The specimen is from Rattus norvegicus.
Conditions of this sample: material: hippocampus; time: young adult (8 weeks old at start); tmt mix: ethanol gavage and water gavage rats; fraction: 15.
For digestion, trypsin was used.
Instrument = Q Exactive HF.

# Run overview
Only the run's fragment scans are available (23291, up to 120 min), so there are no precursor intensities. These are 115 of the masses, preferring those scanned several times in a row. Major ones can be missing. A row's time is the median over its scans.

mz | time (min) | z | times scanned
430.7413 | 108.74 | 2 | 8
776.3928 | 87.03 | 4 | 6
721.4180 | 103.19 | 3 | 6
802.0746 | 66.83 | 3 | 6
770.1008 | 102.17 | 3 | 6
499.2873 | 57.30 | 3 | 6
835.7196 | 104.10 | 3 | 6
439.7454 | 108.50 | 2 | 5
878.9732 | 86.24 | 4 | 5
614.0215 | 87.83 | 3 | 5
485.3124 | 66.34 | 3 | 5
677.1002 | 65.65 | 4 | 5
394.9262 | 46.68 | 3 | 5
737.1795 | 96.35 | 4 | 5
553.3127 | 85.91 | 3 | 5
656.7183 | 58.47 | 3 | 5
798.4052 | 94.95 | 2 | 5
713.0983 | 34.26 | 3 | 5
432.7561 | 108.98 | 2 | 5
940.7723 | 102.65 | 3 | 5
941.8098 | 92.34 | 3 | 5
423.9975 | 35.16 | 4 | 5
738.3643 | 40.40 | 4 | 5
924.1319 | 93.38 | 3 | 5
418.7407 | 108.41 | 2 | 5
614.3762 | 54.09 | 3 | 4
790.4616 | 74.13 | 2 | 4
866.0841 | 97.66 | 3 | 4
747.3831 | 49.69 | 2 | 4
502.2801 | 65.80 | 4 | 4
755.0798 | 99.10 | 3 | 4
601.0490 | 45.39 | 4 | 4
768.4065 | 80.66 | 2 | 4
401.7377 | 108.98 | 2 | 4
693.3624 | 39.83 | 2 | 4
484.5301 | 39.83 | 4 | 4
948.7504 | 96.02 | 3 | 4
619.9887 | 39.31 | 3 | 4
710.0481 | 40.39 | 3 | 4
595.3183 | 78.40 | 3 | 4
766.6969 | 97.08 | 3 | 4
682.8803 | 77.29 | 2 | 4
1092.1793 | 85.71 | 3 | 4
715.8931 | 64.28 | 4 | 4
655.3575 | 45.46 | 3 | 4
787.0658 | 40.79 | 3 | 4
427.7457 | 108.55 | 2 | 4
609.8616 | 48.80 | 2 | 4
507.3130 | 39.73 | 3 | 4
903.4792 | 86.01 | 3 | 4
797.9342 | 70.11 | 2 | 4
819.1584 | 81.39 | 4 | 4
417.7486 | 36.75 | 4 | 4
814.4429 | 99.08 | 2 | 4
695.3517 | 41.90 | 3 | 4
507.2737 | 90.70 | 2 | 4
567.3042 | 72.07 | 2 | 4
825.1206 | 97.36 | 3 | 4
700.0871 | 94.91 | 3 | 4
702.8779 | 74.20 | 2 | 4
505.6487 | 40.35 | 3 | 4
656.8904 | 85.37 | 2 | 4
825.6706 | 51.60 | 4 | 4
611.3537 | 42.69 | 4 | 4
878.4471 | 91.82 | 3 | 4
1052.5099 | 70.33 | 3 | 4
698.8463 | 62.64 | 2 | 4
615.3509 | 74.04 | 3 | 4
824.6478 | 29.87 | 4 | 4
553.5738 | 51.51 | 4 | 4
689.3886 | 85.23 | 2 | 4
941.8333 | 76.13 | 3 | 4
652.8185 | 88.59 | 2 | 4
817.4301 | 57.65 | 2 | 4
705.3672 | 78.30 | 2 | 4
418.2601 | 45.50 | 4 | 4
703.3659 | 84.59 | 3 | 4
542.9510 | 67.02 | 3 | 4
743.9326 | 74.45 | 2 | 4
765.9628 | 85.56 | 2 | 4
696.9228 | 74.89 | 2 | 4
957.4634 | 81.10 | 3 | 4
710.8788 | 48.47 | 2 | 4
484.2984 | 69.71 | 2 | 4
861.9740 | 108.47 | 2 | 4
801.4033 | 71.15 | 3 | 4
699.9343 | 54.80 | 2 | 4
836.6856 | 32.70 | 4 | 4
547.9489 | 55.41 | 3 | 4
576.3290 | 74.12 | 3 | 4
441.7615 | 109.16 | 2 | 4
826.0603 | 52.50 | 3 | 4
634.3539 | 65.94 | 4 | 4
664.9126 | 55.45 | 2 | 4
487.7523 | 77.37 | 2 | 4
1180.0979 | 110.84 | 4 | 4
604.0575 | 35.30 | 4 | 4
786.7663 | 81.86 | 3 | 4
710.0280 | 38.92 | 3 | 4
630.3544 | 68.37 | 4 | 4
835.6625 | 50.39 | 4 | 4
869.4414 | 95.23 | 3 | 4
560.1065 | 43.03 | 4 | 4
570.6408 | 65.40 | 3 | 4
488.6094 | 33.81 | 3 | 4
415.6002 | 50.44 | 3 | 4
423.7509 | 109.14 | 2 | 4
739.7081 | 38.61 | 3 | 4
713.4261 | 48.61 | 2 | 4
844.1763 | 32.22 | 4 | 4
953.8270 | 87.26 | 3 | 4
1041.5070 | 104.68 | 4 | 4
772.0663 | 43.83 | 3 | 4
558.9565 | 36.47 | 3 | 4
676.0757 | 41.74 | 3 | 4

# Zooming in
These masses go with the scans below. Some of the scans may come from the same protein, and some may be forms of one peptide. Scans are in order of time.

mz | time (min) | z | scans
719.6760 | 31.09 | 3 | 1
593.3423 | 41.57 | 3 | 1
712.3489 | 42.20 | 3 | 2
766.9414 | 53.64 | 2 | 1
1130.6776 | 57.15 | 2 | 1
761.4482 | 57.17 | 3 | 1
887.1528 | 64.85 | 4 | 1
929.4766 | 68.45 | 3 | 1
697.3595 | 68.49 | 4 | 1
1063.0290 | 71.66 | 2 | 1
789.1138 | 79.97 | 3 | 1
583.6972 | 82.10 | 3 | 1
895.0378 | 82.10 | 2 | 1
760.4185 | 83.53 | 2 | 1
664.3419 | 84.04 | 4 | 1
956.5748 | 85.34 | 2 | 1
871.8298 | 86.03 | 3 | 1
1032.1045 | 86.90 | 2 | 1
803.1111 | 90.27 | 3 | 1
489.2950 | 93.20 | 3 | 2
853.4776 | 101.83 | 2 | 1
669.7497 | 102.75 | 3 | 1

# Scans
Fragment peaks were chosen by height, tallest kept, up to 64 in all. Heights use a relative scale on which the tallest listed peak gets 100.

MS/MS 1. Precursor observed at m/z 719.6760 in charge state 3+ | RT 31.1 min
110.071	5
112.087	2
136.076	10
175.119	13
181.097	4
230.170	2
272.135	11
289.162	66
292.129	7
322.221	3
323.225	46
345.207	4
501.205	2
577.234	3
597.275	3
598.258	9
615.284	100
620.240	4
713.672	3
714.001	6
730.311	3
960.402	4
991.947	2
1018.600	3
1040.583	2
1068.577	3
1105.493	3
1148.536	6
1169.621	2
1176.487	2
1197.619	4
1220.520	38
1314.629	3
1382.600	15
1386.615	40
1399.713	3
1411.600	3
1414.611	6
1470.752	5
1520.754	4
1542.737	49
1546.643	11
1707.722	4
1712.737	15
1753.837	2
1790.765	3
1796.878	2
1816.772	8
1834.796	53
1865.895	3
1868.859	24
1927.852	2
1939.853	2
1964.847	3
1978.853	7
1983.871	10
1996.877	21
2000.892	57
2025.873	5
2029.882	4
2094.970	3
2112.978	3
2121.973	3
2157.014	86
Candidate peptides:
1. (tmtpro)-YQLSIHETEDPNDNR plus a sodium ion in place of a proton (+21.982 Da), site not determined - low, 40%
From: Sodium/potassium-transporting ATPase subunit alpha-3 (Atp1a3, P06687), if the peptide is right
Annotation:
- H immonium, 110.071
- R-NH3 immonium, 112.087
- Y immonium, 136.076
- y1, 175.119
- y2-NH3, 272.135
- y2, 289.162
- y4-NH3, 501.205
- y5-H2O, 597.275
- y5-NH3, 598.258
- y5, 615.284
- prec-H2O+++, 713.672
- prec-NH3+++, 714.001
- y6, 730.311
- y8, 960.402
- b14++, 991.947
- a7, 1169.621
- b7, 1197.619
- b10, 1542.737
- b12, 1753.837
- b13, 1868.859
- prec, 2157.014

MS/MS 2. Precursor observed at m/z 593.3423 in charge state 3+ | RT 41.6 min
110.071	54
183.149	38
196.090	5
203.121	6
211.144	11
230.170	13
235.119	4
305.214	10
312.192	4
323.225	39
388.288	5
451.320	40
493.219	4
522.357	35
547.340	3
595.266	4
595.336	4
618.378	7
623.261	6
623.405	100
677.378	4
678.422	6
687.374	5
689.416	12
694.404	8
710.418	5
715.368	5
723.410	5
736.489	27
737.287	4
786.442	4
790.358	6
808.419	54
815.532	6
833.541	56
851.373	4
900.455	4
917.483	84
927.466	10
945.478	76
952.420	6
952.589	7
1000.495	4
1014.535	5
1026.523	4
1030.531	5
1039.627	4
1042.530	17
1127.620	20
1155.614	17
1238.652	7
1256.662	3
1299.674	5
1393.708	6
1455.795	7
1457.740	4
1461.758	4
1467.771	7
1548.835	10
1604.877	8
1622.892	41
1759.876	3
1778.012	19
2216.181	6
Candidate peptides:
1. (tmtpro)-MVTGDHPITAK(tmtpro) - high, 99%
From: Sodium/potassium-transporting ATPase subunit alpha-3 (Atp1a3, P06687) (or a close relative)
Annotation:
- H immonium, 110.071
- internal PI-CO, 183.149
- internal PI, 211.144
- internal HP, 235.119
- intact tag, 305.214
- internal PIT, 312.192
- y1, 451.320
- y2, 522.357
- y3, 623.405
- y4, 736.489
- b5, 808.419
- y5-H2O, 815.532
- y5, 833.541
- a6, 917.483
- b6-H2O, 927.466
- b6, 945.478
- y6-H2O, 952.589
- a7, 1014.535
- b7, 1042.530
- a8, 1127.620
- b8, 1155.614
- b9-H2O, 1238.652
- b9, 1256.662
- prec, 1778.012

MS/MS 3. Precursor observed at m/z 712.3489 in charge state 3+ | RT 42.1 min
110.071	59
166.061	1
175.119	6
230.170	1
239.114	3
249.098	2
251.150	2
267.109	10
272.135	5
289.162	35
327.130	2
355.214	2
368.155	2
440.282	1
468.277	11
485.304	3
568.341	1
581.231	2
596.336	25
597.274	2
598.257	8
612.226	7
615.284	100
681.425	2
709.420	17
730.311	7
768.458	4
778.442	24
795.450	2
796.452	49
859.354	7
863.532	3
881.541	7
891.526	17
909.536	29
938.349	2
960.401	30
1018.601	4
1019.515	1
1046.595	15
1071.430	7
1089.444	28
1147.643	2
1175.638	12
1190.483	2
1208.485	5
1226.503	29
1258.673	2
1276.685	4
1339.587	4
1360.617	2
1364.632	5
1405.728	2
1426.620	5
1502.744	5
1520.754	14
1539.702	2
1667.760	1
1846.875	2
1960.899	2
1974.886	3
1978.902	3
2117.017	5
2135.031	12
Candidate peptides:
1. (tmtpro)-YQLSIHETEDPNDNR - high, 99%
From: Sodium/potassium-transporting ATPase subunit alpha-3 (Atp1a3, P06687)
Annotation:
- H immonium, 110.071
- y1, 175.119
- internal HE-CO, 239.114
- internal HE-H2O, 249.098
- internal IH, 251.150
- internal HE, 267.109
- y2-NH3, 272.135
- y2, 289.162
- internal DPN, 327.130
- internal HET, 368.155
- a1, 440.282
- b1, 468.277
- a2, 568.341
- b2, 596.336
- y5-H2O, 597.274
- y5-NH3, 598.257
- y5, 615.284
- a3, 681.425
- b3, 709.420
- y6, 730.311
- a4, 768.458
- b4-H2O, 778.442
- b4, 796.452
- y7, 859.354
- a5, 881.541
- b5-H2O, 891.526
- b5, 909.536
- y8, 960.401
- a6, 1018.601
- b6, 1046.595
- y9-H2O, 1071.430
- y9, 1089.444
- a7, 1147.643
- b7, 1175.638
- y10-H2O, 1208.485
- y10, 1226.503
- b8-H2O, 1258.673
- b8, 1276.685
- y11, 1339.587
- b9, 1405.728
- y12, 1426.620
- b10-H2O, 1502.744
- b10, 1520.754
- y13, 1539.702
- y14, 1667.760
- b13, 1846.875
- prec, 2135.031

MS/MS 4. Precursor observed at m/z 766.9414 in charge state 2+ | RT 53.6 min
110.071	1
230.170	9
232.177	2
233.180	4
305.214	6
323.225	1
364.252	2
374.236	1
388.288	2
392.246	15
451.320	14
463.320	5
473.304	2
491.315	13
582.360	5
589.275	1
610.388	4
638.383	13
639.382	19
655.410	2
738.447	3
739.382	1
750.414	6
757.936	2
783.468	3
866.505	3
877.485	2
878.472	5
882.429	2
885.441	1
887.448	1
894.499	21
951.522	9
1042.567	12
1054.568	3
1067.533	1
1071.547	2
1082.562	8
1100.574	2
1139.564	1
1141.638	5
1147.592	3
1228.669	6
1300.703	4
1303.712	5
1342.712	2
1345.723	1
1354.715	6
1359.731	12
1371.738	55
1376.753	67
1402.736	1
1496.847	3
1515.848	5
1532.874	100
Candidate peptides:
1. (tmtpro)-SVFQQGMK(tmtpro) - high, 99%
From: Sodium/potassium-transporting ATPase subunit alpha-3 (Atp1a3, P06687) (or a close relative)
Annotation:
- intact tag, 305.214
- a1, 364.252
- b1, 392.246
- y1, 451.320
- a2, 463.320
- b2-H2O, 473.304
- b2, 491.315
- y2, 582.360
- a3, 610.388
- b3, 638.383
- y3, 639.382
- y4-NH3, 750.414
- prec-H2O++, 757.936
- a5, 866.505
- y5-NH3, 878.472
- b5, 894.499
- b6, 951.522
- y6, 1042.567
- a7, 1054.568
- b7, 1082.562
- y7, 1141.638
- prec, 1532.874

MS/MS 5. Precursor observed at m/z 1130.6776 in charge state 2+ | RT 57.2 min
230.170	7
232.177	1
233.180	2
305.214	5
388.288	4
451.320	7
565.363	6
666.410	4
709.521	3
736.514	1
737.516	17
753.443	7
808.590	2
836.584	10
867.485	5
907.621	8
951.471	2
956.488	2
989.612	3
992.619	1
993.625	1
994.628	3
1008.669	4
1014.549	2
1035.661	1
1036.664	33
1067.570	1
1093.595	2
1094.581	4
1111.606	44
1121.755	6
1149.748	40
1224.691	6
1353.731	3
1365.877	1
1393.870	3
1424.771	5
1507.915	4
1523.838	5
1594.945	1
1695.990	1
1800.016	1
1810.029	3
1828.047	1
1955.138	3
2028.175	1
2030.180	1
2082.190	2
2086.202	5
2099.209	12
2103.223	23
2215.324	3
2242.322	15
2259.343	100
Candidate peptides:
1. (tmtpro)-K(tmtpro)VAEIPFNSTNK(tmtpro) - high, 99%
From: Sodium/potassium-transporting ATPase subunit alpha-3 (Atp1a3, P06687) (or a close relative)
Annotation:
- intact tag, 305.214
- y1, 451.320
- y2, 565.363
- y3, 666.410
- a1, 709.521
- b1, 737.516
- y4, 753.443
- a2, 808.590
- b2, 836.584
- y5, 867.485
- b3, 907.621
- a4, 1008.669
- y6, 1014.549
- b4, 1036.664
- y7-H2O, 1093.595
- y7-NH3, 1094.581
- y7, 1111.606
- a5, 1121.755
- b5, 1149.748
- y8, 1224.691
- y9, 1353.731
- a7, 1365.877
- b7, 1393.870
- y10, 1424.771
- b8, 1507.915
- y11, 1523.838
- b9, 1594.945
- b10, 1695.990
- b11, 1810.029

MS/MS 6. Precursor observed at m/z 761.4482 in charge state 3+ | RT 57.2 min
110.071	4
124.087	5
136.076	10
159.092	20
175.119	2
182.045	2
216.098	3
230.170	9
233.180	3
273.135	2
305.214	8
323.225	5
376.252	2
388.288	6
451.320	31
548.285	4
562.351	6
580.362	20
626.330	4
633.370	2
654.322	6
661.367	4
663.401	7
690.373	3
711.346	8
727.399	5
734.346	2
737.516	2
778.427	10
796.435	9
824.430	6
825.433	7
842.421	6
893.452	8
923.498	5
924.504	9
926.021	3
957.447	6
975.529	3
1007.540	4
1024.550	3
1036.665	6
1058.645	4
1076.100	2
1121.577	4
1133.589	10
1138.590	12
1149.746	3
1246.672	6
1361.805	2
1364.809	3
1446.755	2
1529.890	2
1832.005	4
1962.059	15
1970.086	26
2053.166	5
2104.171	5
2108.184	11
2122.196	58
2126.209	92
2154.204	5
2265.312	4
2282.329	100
Candidate peptides: none found

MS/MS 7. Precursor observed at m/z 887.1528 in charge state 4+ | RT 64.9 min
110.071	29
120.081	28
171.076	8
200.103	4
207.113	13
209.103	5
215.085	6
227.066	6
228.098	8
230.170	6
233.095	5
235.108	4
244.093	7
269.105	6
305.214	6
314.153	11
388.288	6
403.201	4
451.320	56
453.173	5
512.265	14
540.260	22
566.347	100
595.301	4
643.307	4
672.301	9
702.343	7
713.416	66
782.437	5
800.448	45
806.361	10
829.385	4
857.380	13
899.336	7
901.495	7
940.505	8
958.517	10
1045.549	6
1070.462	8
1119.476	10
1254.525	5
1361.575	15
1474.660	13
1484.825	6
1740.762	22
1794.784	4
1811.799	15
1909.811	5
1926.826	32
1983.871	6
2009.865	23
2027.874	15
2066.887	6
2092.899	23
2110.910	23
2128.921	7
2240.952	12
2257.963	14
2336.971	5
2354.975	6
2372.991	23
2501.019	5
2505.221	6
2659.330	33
Candidate peptides:
1. MTVAHMWFDNQIHEADTTEDQSGTSFDK(tmtpro) - high, 99%
From: Sodium/potassium-transporting ATPase subunit alpha-3 (Atp1a3, P06687)
Annotation:
- H immonium, 110.071
- F immonium, 120.081
- internal SF-CO, 207.113
- internal AH, 209.103
- b2-H2O, 215.085
- b2, 233.095
- internal SF, 235.108
- internal DQ, 244.093
- internal HM, 269.105
- intact tag, 305.214
- b3-H2O, 314.153
- b4, 403.201
- y1, 451.320
- internal HEAD, 453.173
- a5, 512.265
- b5, 540.260
- y2, 566.347
- y3, 713.416
- y4-H2O, 782.437
- y4, 800.448
- b13++, 806.361
- a7, 829.385
- b7, 857.380
- y5, 901.495
- y6-H2O, 940.505
- y6, 958.517
- y7, 1045.549
- b9, 1119.476
- b11, 1361.575
- b12, 1474.660
- b14, 1740.762
- b15-NH3, 1794.784
- b15, 1811.799
- b16-NH3, 1909.811
- b16, 1926.826
- b17-H2O, 2009.865
- b17, 2027.874
- b18-H2O, 2110.910
- b18, 2128.921
- b19-NH3, 2240.952
- b19, 2257.963
- b20-H2O, 2354.975
- b20, 2372.991

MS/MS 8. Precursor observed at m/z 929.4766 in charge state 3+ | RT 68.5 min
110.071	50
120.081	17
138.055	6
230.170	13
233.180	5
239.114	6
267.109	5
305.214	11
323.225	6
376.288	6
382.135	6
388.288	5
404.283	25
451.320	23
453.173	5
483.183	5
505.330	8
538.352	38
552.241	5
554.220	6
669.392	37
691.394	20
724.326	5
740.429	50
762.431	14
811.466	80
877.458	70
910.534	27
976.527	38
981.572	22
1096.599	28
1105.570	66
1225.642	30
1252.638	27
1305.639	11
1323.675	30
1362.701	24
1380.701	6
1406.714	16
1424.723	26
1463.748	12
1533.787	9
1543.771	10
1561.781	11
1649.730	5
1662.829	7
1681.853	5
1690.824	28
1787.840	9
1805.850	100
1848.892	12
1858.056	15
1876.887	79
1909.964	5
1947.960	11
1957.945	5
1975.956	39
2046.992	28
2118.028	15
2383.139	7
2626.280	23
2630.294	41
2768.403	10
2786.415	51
Candidate peptides:
1. (tmtpro)-VTGEADVEFATHEDAVAAMSK(tmtpro) - high, 99%
From: a variant or close relative of Heterogeneous nuclear ribonucleoprotein H2 (Hnrnph2, Q6AY09)
Annotation:
- H immonium, 110.071
- F immonium, 120.081
- internal TH, 239.114
- internal HE, 267.109
- intact tag, 305.214
- a1, 376.288
- internal HED, 382.135
- b1, 404.283
- y1, 451.320
- internal HEDA, 453.173
- internal THED, 483.183
- b2, 505.330
- y2, 538.352
- y3, 669.392
- b4, 691.394
- y4, 740.429
- b5, 762.431
- y5, 811.466
- b6, 877.458
- y6, 910.534
- b7, 976.527
- y7, 981.572
- y8, 1096.599
- b8, 1105.570
- y9, 1225.642
- b9, 1252.638
- b10, 1323.675
- y10, 1362.701
- b11-H2O, 1406.714
- b11, 1424.723
- y11, 1463.748
- a12, 1533.787
- b12-H2O, 1543.771
- b12, 1561.781
- a13, 1662.829
- y13, 1681.853
- b13, 1690.824
- b14-H2O, 1787.840
- b14, 1805.850
- a15, 1848.892
- b15, 1876.887
- y15, 1909.964
- a16, 1947.960
- b16-H2O, 1957.945
- b16, 1975.956
- b17, 2046.992
- b18, 2118.028
- y20, 2383.139
- prec, 2786.415

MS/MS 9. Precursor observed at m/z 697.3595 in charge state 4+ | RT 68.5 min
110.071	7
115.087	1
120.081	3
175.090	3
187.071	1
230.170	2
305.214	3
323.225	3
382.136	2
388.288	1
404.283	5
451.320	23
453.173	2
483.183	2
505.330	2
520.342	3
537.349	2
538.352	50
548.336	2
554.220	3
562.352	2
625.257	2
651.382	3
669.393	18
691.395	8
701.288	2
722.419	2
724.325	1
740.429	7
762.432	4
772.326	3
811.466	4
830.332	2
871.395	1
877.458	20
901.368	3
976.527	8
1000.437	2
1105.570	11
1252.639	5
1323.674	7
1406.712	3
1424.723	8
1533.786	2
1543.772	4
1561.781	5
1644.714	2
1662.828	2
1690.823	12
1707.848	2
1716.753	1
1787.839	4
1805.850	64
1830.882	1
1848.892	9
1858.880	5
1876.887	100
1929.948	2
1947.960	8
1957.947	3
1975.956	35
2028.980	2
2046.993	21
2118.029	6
The same neutral mass as scan 8, in a different charge state and at about the same time. Recurring here: scan 8's b16, b17, b18, y1, y2, y3, y4 and y5.
Candidate peptides:
1. (tmtpro)-VTGEADVEFATHEDAVAAMSK(tmtpro) - high, 99%
From: a variant or close relative of Heterogeneous nuclear ribonucleoprotein H2 (Hnrnph2, Q6AY09)
Annotation:
- H immonium, 110.071
- F immonium, 120.081
- internal GE, 187.071
- intact tag, 305.214
- internal HED, 382.136
- b1, 404.283
- y1, 451.320
- internal HEDA, 453.173
- internal THED, 483.183
- b2, 505.330
- y2-H2O, 520.342
- y2, 538.352
- b3, 562.352
- y3-H2O, 651.382
- y3, 669.393
- b4, 691.395
- y4-H2O, 722.419
- y4, 740.429
- b5, 762.432
- y5, 811.466
- b6, 877.458
- b7, 976.527
- b8, 1105.570
- b9, 1252.639
- b10, 1323.674
- b11-H2O, 1406.712
- b11, 1424.723
- a12, 1533.786
- b12-H2O, 1543.772
- b12, 1561.781
- a13, 1662.828
- b13, 1690.823
- b14-H2O, 1787.839
- b14, 1805.850
- a15, 1848.892
- b15-H2O, 1858.880
- b15, 1876.887
- a16, 1947.960
- b16-H2O, 1957.947
- b16, 1975.956
- b17-H2O, 2028.980
- b17, 2046.993
- b18, 2118.029

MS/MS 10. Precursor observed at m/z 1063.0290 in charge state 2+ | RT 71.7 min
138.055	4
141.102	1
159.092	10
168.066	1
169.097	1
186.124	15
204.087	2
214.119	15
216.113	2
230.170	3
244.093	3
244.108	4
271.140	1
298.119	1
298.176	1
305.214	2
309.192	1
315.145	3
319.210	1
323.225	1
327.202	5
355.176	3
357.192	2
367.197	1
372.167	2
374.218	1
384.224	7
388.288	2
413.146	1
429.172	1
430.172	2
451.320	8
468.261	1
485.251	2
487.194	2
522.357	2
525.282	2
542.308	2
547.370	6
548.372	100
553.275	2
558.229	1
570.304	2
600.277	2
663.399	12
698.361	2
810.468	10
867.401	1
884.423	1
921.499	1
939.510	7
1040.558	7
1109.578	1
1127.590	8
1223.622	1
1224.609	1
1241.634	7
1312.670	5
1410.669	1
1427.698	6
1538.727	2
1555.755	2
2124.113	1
Candidate peptides:
1. NVLGWQDANSTEFDPK(tmtpro) - high, 99%
From: CTP synthase (Ctps1, A0ABK0L143)
Annotation:
- W immonium, 159.092
- a2, 186.124
- b2, 214.119
- internal GW-CO, 216.113
- internal QD, 244.093
- internal GW, 244.108
- intact tag, 305.214
- b3-H2O, 309.192
- internal WQ, 315.145
- b3, 327.202
- internal LGW, 357.192
- b4-NH3, 367.197
- internal GWQ, 372.167
- b4, 384.224
- internal QDAN, 429.172
- internal WQD, 430.172
- y1, 451.320
- internal LGWQ, 485.251
- internal GWQD, 487.194
- a5, 542.308
- y2, 548.372
- b5-NH3, 553.275
- b5, 570.304
- y3, 663.399
- b6, 698.361
- y4, 810.468
- b8-NH3, 867.401
- b8, 884.423
- y5-H2O, 921.499
- y5, 939.510
- y6, 1040.558
- y7-H2O, 1109.578
- y7, 1127.590
- y8-H2O, 1223.622
- y8-NH3, 1224.609
- y8, 1241.634
- y9, 1312.670
- y10-NH3, 1410.669
- y10, 1427.698
- y11-NH3, 1538.727
- y11, 1555.755

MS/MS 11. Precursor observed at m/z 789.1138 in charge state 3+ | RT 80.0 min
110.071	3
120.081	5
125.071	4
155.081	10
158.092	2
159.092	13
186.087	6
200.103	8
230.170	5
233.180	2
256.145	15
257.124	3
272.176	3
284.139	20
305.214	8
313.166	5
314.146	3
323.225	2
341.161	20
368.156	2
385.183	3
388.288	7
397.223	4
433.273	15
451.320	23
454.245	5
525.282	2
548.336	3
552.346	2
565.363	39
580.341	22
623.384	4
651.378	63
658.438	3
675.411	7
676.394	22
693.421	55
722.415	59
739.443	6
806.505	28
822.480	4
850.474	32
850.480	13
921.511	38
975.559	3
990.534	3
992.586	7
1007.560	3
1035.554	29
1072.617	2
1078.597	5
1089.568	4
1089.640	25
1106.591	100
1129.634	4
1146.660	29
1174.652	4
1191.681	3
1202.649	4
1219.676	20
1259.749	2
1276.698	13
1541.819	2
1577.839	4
Candidate peptides:
1. (tmtpro)-QFAAQANAIGPWIQNK(tmtpro) - high, 99%
From: Actinin alpha 2 (Actn2, A0A8I6ARF4)
Annotation:
- F immonium, 120.081
- internal GP, 155.081
- internal AN-CO, 158.092
- W immonium, 159.092
- internal AN, 186.087
- internal AQ, 200.103
- internal PW-CO, 256.145
- internal ANA, 257.124
- internal PW, 284.139
- intact tag, 305.214
- internal QAN, 314.146
- internal GPW, 341.161
- internal AQAN, 385.183
- internal PWI, 397.223
- b1, 433.273
- y1, 451.320
- internal IGPW, 454.245
- internal PWIQ, 525.282
- y2-NH3, 548.336
- a2, 552.346
- y2, 565.363
- b2, 580.341
- a3, 623.384
- b3, 651.378
- y3-H2O, 675.411
- y3-NH3, 676.394
- y3, 693.421
- b4, 722.415
- y4, 806.505
- a5, 822.480
- b5, 850.474
- b6, 921.511
- y5-NH3, 975.559
- y5, 992.586
- a7, 1007.560
- b7, 1035.554
- y6-NH3, 1072.617
- a8, 1078.597
- b8-NH3, 1089.568
- y6, 1089.640
- b8, 1106.591
- y7-NH3, 1129.634
- y7, 1146.660
- a9, 1191.681
- b9-NH3, 1202.649
- b9, 1219.676
- y8, 1259.749
- b10, 1276.698
- b12-H2O, 1541.819

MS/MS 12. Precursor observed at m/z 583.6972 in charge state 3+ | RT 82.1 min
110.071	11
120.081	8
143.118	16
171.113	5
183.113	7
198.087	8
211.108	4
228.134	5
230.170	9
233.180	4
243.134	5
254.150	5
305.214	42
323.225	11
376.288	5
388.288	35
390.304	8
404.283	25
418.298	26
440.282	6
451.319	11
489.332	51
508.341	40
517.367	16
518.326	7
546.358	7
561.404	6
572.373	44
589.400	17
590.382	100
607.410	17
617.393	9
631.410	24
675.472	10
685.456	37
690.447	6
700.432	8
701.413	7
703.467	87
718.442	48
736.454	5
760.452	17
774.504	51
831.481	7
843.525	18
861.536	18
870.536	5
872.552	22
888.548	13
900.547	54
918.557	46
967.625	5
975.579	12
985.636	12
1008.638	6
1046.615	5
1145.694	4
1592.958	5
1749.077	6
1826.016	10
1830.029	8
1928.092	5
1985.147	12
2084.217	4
Candidate peptides:
1. (tmtpro)-IATLASGLE(-h2o)VGK(tmtpro) - fairly high, 90%
From: Sodium/potassium-transporting ATPase subunit alpha-3 (Atp1a3, P06687)
Annotation:
- internal GL-CO, 143.118
- internal GL, 171.113
- internal E(-h2o)V-CO, 183.113
- internal E(-h2o)V, 211.108
- intact tag, 305.214
- a1, 390.304
- b1, 418.298
- y1, 451.319
- b2, 489.332
- y2, 508.341
- b3-H2O, 572.373
- y3-H2O, 589.400
- b3, 590.382
- y3, 607.410
- a4, 675.472
- b4-H2O, 685.456
- y4-H2O, 700.432
- y4-NH3, 701.413
- b4, 703.467
- y4, 718.442
- b5, 774.504
- b6-H2O, 843.525
- b6, 861.536
- y6-H2O, 870.536
- y6, 888.548
- b7-H2O, 900.547
- b7, 918.557
- y7, 975.579
- y8, 1046.615
- prec, 1749.077

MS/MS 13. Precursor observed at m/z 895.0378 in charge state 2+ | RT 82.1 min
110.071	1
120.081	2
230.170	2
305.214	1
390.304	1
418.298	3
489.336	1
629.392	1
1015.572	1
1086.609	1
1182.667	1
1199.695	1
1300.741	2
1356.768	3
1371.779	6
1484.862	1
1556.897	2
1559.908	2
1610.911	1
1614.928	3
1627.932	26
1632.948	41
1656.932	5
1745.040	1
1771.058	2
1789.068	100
Candidate peptides:
1. (tmtpro)-IATLASGLEVGK(tmtpro) with a sodium ion in place of a proton (+21.982 Da) (unlocalised) - low, 40%
From: Sodium/potassium-transporting ATPase subunit alpha-3 (Atp1a3, P06687), if the peptide is right
Annotation:
- intact tag, 305.214
- a1, 390.304
- b1, 418.298
- b2, 489.336
- y7, 1015.572
- y8, 1086.609
- b9, 1182.667
- y9, 1199.695
- y10, 1300.741
- y11, 1371.779
- prec, 1789.068

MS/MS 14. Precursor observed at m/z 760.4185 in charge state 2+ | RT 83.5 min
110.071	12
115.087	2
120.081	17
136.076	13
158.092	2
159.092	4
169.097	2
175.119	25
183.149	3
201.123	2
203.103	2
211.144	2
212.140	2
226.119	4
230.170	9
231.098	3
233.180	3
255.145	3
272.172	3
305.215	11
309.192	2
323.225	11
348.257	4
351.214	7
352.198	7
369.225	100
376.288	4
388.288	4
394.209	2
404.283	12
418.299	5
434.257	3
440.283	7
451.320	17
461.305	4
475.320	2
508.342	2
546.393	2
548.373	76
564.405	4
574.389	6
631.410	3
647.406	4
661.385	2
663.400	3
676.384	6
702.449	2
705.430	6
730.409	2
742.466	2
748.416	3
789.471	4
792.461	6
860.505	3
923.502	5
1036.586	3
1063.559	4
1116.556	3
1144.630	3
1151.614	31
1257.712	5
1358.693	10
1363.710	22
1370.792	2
Candidate peptides:
1. (tmtpro)-VGLMSMIDPPR - high, 99%
From: Sodium/potassium-transporting ATPase subunit alpha-3 (Atp1a3, P06687) (or a close relative)
Annotation:
- y1-NH3, 158.092
- y1, 175.119
- y2-NH3, 255.145
- y2, 272.172
- intact tag, 305.215
- y3-H2O, 351.214
- y3-NH3, 352.198
- y3, 369.225
- a1, 376.288
- b1, 404.283
- b2, 461.305
- a3, 546.393
- b3, 574.389
- b4, 705.430
- b5, 792.461
- b6, 923.502
- b7, 1036.586
- y10, 1116.556
- b8, 1151.614

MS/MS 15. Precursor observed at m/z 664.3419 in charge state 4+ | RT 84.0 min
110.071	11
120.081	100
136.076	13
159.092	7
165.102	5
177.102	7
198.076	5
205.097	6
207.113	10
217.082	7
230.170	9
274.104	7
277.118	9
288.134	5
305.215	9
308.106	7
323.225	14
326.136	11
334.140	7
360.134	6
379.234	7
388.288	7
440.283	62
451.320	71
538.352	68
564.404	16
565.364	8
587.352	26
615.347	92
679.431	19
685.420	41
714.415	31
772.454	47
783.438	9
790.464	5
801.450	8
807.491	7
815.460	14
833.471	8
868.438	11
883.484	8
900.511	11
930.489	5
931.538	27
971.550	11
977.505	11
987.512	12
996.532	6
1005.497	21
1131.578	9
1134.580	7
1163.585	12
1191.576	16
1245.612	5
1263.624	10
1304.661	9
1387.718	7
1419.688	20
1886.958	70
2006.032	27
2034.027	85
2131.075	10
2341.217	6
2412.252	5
Candidate peptides:
1. (tmtpro)-YFVSEGFELFC(cam)AQSFSK(tmtpro) - high, 99%
From: Aspartate aminotransferase, cytoplasmic (Got1, P13221)
Annotation:
- F immonium, 120.081
- Y immonium, 136.076
- internal GF-CO, 177.102
- internal GF, 205.097
- internal SE, 217.082
- internal SEG, 274.104
- internal FE, 277.118
- intact tag, 305.215
- internal FC(cam), 308.106
- internal EGF, 334.140
- internal C(cam)AQ, 360.134
- a1, 440.283
- y1, 451.320
- y2, 538.352
- a2, 587.352
- b2, 615.347
- y3, 685.420
- b3, 714.415
- y4, 772.454
- b4-H2O, 783.438
- b4, 801.450
- y5-NH3, 883.484
- y5, 900.511
- b5, 930.489
- y6, 971.550
- b6, 987.512
- y7, 1131.578
- b7, 1134.580
- b8-H2O, 1245.612
- b8, 1263.624

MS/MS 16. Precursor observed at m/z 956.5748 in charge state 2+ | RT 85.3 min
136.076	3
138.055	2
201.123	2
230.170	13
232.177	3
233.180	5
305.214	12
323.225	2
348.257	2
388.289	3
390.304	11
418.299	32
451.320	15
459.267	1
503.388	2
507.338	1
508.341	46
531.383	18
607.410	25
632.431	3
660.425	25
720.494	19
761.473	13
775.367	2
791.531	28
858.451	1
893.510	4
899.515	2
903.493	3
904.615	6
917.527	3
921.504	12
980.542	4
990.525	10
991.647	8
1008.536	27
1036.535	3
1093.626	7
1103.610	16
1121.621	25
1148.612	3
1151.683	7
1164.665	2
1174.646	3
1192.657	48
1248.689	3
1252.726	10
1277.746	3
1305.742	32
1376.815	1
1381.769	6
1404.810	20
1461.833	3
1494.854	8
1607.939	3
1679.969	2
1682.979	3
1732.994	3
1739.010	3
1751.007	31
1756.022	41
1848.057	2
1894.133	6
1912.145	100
Candidate peptides:
1. (tmtpro)-LLETC(cam)SIALVGK(tmtpro) - high, 99%
From: CTP synthase (Ctps1, A0ABK0L143)
Annotation:
- internal SI, 201.123
- intact tag, 305.214
- a1, 390.304
- b1, 418.299
- y1, 451.320
- a2, 503.388
- y2, 508.341
- b2, 531.383
- y3, 607.410
- a3, 632.431
- b3, 660.425
- y4, 720.494
- b4, 761.473
- y5, 791.531
- a5, 893.510
- b5-H2O, 903.493
- y6, 904.615
- b5, 921.504
- a6, 980.542
- b6-H2O, 990.525
- y7, 991.647
- b6, 1008.536
- a7, 1093.626
- b7-H2O, 1103.610
- b7, 1121.621
- y8, 1151.683
- a8, 1164.665
- b8-H2O, 1174.646
- b8, 1192.657
- y9, 1252.726
- a9, 1277.746
- b9, 1305.742
- a10, 1376.815
- y10, 1381.769
- b10, 1404.810
- b11, 1461.833
- y11, 1494.854
- prec, 1912.145

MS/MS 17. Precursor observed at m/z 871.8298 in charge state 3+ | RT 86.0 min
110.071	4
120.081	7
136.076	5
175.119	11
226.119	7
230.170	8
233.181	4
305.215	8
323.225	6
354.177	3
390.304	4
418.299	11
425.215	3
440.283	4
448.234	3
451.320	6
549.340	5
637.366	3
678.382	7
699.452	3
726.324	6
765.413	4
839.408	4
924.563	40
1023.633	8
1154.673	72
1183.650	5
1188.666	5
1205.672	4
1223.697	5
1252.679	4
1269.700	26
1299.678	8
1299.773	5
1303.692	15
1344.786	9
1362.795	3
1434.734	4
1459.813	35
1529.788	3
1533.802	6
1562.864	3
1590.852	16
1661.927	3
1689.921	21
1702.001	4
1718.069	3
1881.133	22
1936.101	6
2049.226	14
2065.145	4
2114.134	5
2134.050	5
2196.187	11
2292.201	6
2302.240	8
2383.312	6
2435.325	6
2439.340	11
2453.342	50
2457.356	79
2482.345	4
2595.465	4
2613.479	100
Candidate peptides:
1. (tmtpro)-IMESFK(tmtpro)N(deam)MVPQQALVIR - high, 99%
From: Sodium/potassium-transporting ATPase subunit alpha-3 (Atp1a3, P06687) (or a close relative)
Annotation:
- F immonium, 120.081
- y1, 175.119
- internal PQ, 226.119
- intact tag, 305.215
- internal PQQ, 354.177
- a1, 390.304
- b1, 418.299
- internal PQQA, 425.215
- b2, 549.340
- internal PQQALV, 637.366
- b3, 678.382
- y6, 699.452
- b4, 765.413
- y8, 924.563
- y9, 1023.633
- y10, 1154.673
- y11-NH3, 1252.679
- y11, 1269.700
- b6, 1344.786
- b7, 1459.813
- a8, 1562.864
- b8, 1590.852
- a9, 1661.927
- b9, 1689.921
- y12, 1702.001
- y14, 1936.101
- y15, 2065.145
- b13, 2114.134
- y16, 2196.187
- prec, 2613.479

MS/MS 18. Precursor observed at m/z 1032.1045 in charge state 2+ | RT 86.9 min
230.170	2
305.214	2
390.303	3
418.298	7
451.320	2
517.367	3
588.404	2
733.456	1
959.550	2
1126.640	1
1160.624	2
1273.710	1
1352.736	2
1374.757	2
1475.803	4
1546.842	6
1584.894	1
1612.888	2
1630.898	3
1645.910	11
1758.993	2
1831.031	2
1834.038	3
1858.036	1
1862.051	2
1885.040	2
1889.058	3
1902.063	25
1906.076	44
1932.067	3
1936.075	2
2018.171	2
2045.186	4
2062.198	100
Candidate peptides:
1. (tmtpro)-IVATTLSNPELFK(tmtpro) + a sodium ion in place of a proton (+21.982 Da) (site open) - fairly high, 90%
From: Aspartate aminotransferase, cytoplasmic (Got1, P13221)
Annotation:
- intact tag, 305.214
- a1, 390.303
- b1, 418.298
- y1, 451.320
- b2, 517.367
- b3, 588.404
- y5, 959.550
- y7, 1160.624
- y8, 1273.710
- b10, 1352.736
- y9, 1374.757
- y10, 1475.803
- y11, 1546.842
- a12, 1584.894
- b12, 1612.888
- y12, 1645.910

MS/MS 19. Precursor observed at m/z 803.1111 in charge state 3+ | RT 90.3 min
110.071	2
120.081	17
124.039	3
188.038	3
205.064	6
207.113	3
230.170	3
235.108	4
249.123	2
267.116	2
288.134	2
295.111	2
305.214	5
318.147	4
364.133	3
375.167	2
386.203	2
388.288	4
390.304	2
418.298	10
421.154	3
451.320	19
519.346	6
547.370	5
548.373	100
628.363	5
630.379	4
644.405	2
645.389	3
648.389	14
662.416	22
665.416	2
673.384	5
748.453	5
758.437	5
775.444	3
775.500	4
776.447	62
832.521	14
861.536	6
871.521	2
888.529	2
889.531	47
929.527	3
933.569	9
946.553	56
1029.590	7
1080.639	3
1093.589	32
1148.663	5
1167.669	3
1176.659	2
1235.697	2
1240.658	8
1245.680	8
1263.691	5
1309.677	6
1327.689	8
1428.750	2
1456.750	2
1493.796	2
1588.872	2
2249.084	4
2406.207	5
Candidate peptides:
1. (tmtpro)-ITEQIGM(ox)FSFTGLNPK(tmtpro) - high, 99%
From: Aspartate aminotransferase, cytoplasmic (Got1, P13221)
Annotation:
- F immonium, 120.081
- internal GM(ox), 205.064
- internal FS-CO, 207.113
- internal FS, 235.108
- internal FT, 249.123
- internal M(ox)F-CO, 267.116
- internal M(ox)F, 295.111
- intact tag, 305.214
- internal IGM(ox), 318.147
- internal TGLN, 386.203
- a1, 390.304
- b1, 418.298
- y1, 451.320
- b2, 519.346
- y2, 548.373
- b3-H2O, 630.379
- y3-H2O, 644.405
- y3-NH3, 645.389
- b3, 648.389
- y3, 662.416
- a4, 748.453
- b4-H2O, 758.437
- y4, 775.500
- b4, 776.447
- y5, 832.521
- a5, 861.536
- b5-H2O, 871.521
- b5, 889.531
- b6-NH3, 929.527
- y6, 933.569
- b6, 946.553
- b7-CH4SO, 1029.590
- y7, 1080.639
- b7, 1093.589
- y8, 1167.669
- b8-CH4SO, 1176.659
- b8, 1240.658
- b9-CH4SO, 1263.691
- b9-H2O, 1309.677
- b9, 1327.689
- b10-H2O, 1456.750

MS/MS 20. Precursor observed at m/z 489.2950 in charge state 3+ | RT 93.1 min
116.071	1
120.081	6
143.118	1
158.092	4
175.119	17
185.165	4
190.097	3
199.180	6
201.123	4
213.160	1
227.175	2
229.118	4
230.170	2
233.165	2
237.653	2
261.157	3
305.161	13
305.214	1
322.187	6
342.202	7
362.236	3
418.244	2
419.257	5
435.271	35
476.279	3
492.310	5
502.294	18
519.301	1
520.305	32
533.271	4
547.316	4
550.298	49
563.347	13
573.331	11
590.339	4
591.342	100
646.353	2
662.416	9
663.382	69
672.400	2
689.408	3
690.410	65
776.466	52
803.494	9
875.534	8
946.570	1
Candidate peptides:
1. (tmtpro)-GGTAVILDIFR - high, 99%
From: N-terminal EF-hand calcium-binding protein 2 (Necab2, F1LQY6)
Annotation:
- F immonium, 120.081
- y1-NH3, 158.092
- y1, 175.119
- internal VI-CO, 185.165
- internal IL-CO, 199.180
- internal LD-CO, 201.123
- internal VI, 213.160
- internal IL, 227.175
- internal LD, 229.118
- y2-NH3, 305.161
- intact tag, 305.214
- y2, 322.187
- internal ILD, 342.202
- b1, 362.236
- y3-NH3, 418.244
- b2, 419.257
- y3, 435.271
- a3, 492.310
- b3-H2O, 502.294
- b3, 520.305
- y4-NH3, 533.271
- y4, 550.298
- a4, 563.347
- b4-H2O, 573.331
- b4, 591.342
- y5-NH3, 646.353
- a5, 662.416
- y5, 663.382
- b5-H2O, 672.400
- b5, 690.410
- y6, 776.466
- b6, 803.494
- y7, 875.534
- y8, 946.570

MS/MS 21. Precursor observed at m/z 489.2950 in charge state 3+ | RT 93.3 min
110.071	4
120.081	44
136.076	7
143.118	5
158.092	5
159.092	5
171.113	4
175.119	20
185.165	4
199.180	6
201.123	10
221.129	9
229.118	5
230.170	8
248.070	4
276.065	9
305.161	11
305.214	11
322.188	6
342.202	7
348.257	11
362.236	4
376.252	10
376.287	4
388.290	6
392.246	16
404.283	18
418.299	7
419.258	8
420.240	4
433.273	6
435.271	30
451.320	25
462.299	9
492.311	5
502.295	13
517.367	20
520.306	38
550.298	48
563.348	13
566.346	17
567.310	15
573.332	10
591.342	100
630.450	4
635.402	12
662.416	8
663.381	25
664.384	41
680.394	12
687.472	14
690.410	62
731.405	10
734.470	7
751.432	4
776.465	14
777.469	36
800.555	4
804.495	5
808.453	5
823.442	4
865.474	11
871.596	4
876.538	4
Same precursor as scan 20 and at about the same time. The peaks in common include that scan's b4, b5, y1, y2, y3, y4, y5 and y6.
Candidate peptides:
1. (tmtpro)-GGTAVILDIFR - high, 99%
From: N-terminal EF-hand calcium-binding protein 2 (Necab2, F1LQY6)
Annotation:
- F immonium, 120.081
- internal AV-CO, 143.118
- y1-NH3, 158.092
- internal AV, 171.113
- y1, 175.119
- internal LD-CO, 201.123
- internal LD, 229.118
- y2-NH3, 305.161
- intact tag, 305.214
- y2, 322.188
- internal ILD, 342.202
- b1, 362.236
- b2, 419.258
- y3, 435.271
- a3, 492.311
- b3-H2O, 502.295
- b3, 520.306
- y4, 550.298
- a4, 563.348
- b4-H2O, 573.332
- b4, 591.342
- a5, 662.416
- y5, 663.381
- b5, 690.410
- y6, 776.465

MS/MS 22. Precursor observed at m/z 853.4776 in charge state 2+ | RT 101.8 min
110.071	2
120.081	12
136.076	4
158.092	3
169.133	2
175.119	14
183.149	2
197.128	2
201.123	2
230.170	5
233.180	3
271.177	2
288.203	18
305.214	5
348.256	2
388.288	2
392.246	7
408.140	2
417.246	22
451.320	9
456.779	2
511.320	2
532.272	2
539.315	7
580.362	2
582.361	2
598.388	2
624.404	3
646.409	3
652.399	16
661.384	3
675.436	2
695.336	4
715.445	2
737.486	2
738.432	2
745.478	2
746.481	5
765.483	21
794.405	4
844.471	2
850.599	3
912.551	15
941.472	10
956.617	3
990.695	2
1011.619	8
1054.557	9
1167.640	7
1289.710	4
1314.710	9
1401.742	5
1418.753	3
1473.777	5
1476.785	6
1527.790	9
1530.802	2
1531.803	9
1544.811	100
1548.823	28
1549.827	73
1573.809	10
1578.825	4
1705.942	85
Candidate peptides:
1. (tmtpro)-SFLIFVYDEIR - high, 99%
From: Sodium/potassium-transporting ATPase subunit alpha-3 (Atp1a3, P06687)
Annotation:
- F immonium, 120.081
- Y immonium, 136.076
- y1-NH3, 158.092
- y1, 175.119
- y2-NH3, 271.177
- y2, 288.203
- intact tag, 305.214
- b1, 392.246
- internal YDE, 408.140
- y3, 417.246
- a2, 511.320
- y4, 532.272
- b2, 539.315
- a3, 624.404
- b3, 652.399
- y5, 695.336
- a4, 737.486
- b4, 765.483
- y6, 794.405
- prec-H2O++, 844.471
- b5, 912.551
- y7, 941.472
- b6, 1011.619
- y8, 1054.557
- y9, 1167.640
- b8, 1289.710
- y10, 1314.710
- b9, 1418.753
- prec, 1705.942

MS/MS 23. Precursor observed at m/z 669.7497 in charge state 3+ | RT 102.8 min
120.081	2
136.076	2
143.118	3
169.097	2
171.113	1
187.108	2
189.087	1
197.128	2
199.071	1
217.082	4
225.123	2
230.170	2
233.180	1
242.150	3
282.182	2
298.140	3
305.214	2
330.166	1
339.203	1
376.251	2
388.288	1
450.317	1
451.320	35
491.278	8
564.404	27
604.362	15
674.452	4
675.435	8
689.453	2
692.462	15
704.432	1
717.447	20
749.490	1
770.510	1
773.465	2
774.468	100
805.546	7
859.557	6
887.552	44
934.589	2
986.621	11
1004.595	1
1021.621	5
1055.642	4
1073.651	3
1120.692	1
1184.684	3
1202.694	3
Candidate peptides:
1. (tmtpro)-ADLLGIVSELQLK(tmtpro) - high, 99%
From: Optineurin (Optn, Q8R5M4)
Annotation:
- internal LG-CO, 143.118
- internal VS-H2O, 169.097
- internal LG, 171.113
- internal VS, 187.108
- internal SE-CO, 189.087
- internal SE-H2O, 199.071
- internal SE, 217.082
- internal LQ, 242.150
- intact tag, 305.214
- internal SEL, 330.166
- b1, 376.251
- y1, 451.320
- b2, 491.278
- y2, 564.404
- b3, 604.362
- y3-H2O, 674.452
- y3-NH3, 675.435
- a4, 689.453
- y3, 692.462
- b4, 717.447
- b5, 774.468
- y4, 805.546
- a6, 859.557
- b6, 887.552
- y5, 934.589
- b7, 986.621
- y6-NH3, 1004.595
- y6, 1021.621
- b8-H2O, 1055.642
- b8, 1073.651
- y7, 1120.692
- b9-H2O, 1184.684
- b9, 1202.694

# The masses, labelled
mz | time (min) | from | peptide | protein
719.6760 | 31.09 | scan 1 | (tmtpro)-YQLSIHETEDPNDNR and a sodium ion in place of a proton (+21.982 Da), position not fixed by the fragments (only a guess) | Atp1a3, if the peptide is right
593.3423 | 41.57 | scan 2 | (tmtpro)-MVTGDHPITAK(tmtpro) | Atp1a3 (or a close relative)
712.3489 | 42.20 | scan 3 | (tmtpro)-YQLSIHETEDPNDNR | Atp1a3
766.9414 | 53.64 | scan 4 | (tmtpro)-SVFQQGMK(tmtpro) | Atp1a3 (or a close relative)
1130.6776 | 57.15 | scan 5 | (tmtpro)-K(tmtpro)VAEIPFNSTNK(tmtpro) | Atp1a3 (or a close relative)
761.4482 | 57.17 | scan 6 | no label | -
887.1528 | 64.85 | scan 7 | MTVAHMWFDNQIHEADTTEDQSGTSFDK(tmtpro) | Atp1a3
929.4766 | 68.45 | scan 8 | (tmtpro)-VTGEADVEFATHEDAVAAMSK(tmtpro) | a variant or close relative of Hnrnph2
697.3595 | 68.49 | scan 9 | (tmtpro)-VTGEADVEFATHEDAVAAMSK(tmtpro) | a variant or close relative of Hnrnph2
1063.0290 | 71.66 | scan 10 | NVLGWQDANSTEFDPK(tmtpro) | Ctps1
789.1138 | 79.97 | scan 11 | (tmtpro)-QFAAQANAIGPWIQNK(tmtpro) | Actn2
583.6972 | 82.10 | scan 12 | (tmtpro)-IATLASGLE(-h2o)VGK(tmtpro) | Atp1a3
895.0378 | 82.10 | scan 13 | (tmtpro)-IATLASGLEVGK(tmtpro) with a sodium ion in place of a proton (+21.982 Da) (unlocalised) (only a guess) | Atp1a3, if the peptide is right
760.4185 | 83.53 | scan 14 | (tmtpro)-VGLMSMIDPPR | Atp1a3 (or a close relative)
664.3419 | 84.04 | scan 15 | (tmtpro)-YFVSEGFELFC(cam)AQSFSK(tmtpro) | Got1
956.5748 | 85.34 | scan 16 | (tmtpro)-LLETC(cam)SIALVGK(tmtpro) | Ctps1
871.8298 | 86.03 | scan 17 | (tmtpro)-IMESFK(tmtpro)N(deam)MVPQQALVIR | Atp1a3 (or a close relative)
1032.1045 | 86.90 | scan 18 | (tmtpro)-IVATTLSNPELFK(tmtpro) plus a sodium ion in place of a proton (+21.982 Da), site not determined | Got1
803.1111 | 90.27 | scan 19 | (tmtpro)-ITEQIGM(ox)FSFTGLNPK(tmtpro) | Got1
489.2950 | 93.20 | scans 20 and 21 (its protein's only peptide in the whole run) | (tmtpro)-GGTAVILDIFR | Necab2 (rests on one peptide)
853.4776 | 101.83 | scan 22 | (tmtpro)-SFLIFVYDEIR | Atp1a3
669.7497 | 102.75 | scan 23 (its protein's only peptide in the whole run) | (tmtpro)-ADLLGIVSELQLK(tmtpro) | Optn (rests on one peptide)

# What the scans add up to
- Scans 2, 3, 4, 5, 7, 12, 14, 17 and 22: 9 peptides of Sodium/potassium-transporting ATPase subunit alpha-3 (Atp1a3, P06687). These scans cover residues 147-163, 260-271, 376-403, 466-492, 576-586, 605-615, 933-940 and 985-995 of its 1013 residues. 5 of the peptides could also come from a close relative. Scans 1 and 13 may belong here too.
- Scans 10 and 16: 2 peptides of CTP synthase (Ctps1, A0ABK0L143). These scans cover residues 307-318 and 424-439 of its 603 residues.
- Scans 15, 18 and 19: 3 peptides of Aspartate aminotransferase, cytoplasmic (Got1, P13221). These scans cover residues 243-259, 306-318 and 354-369 of its 413 residues.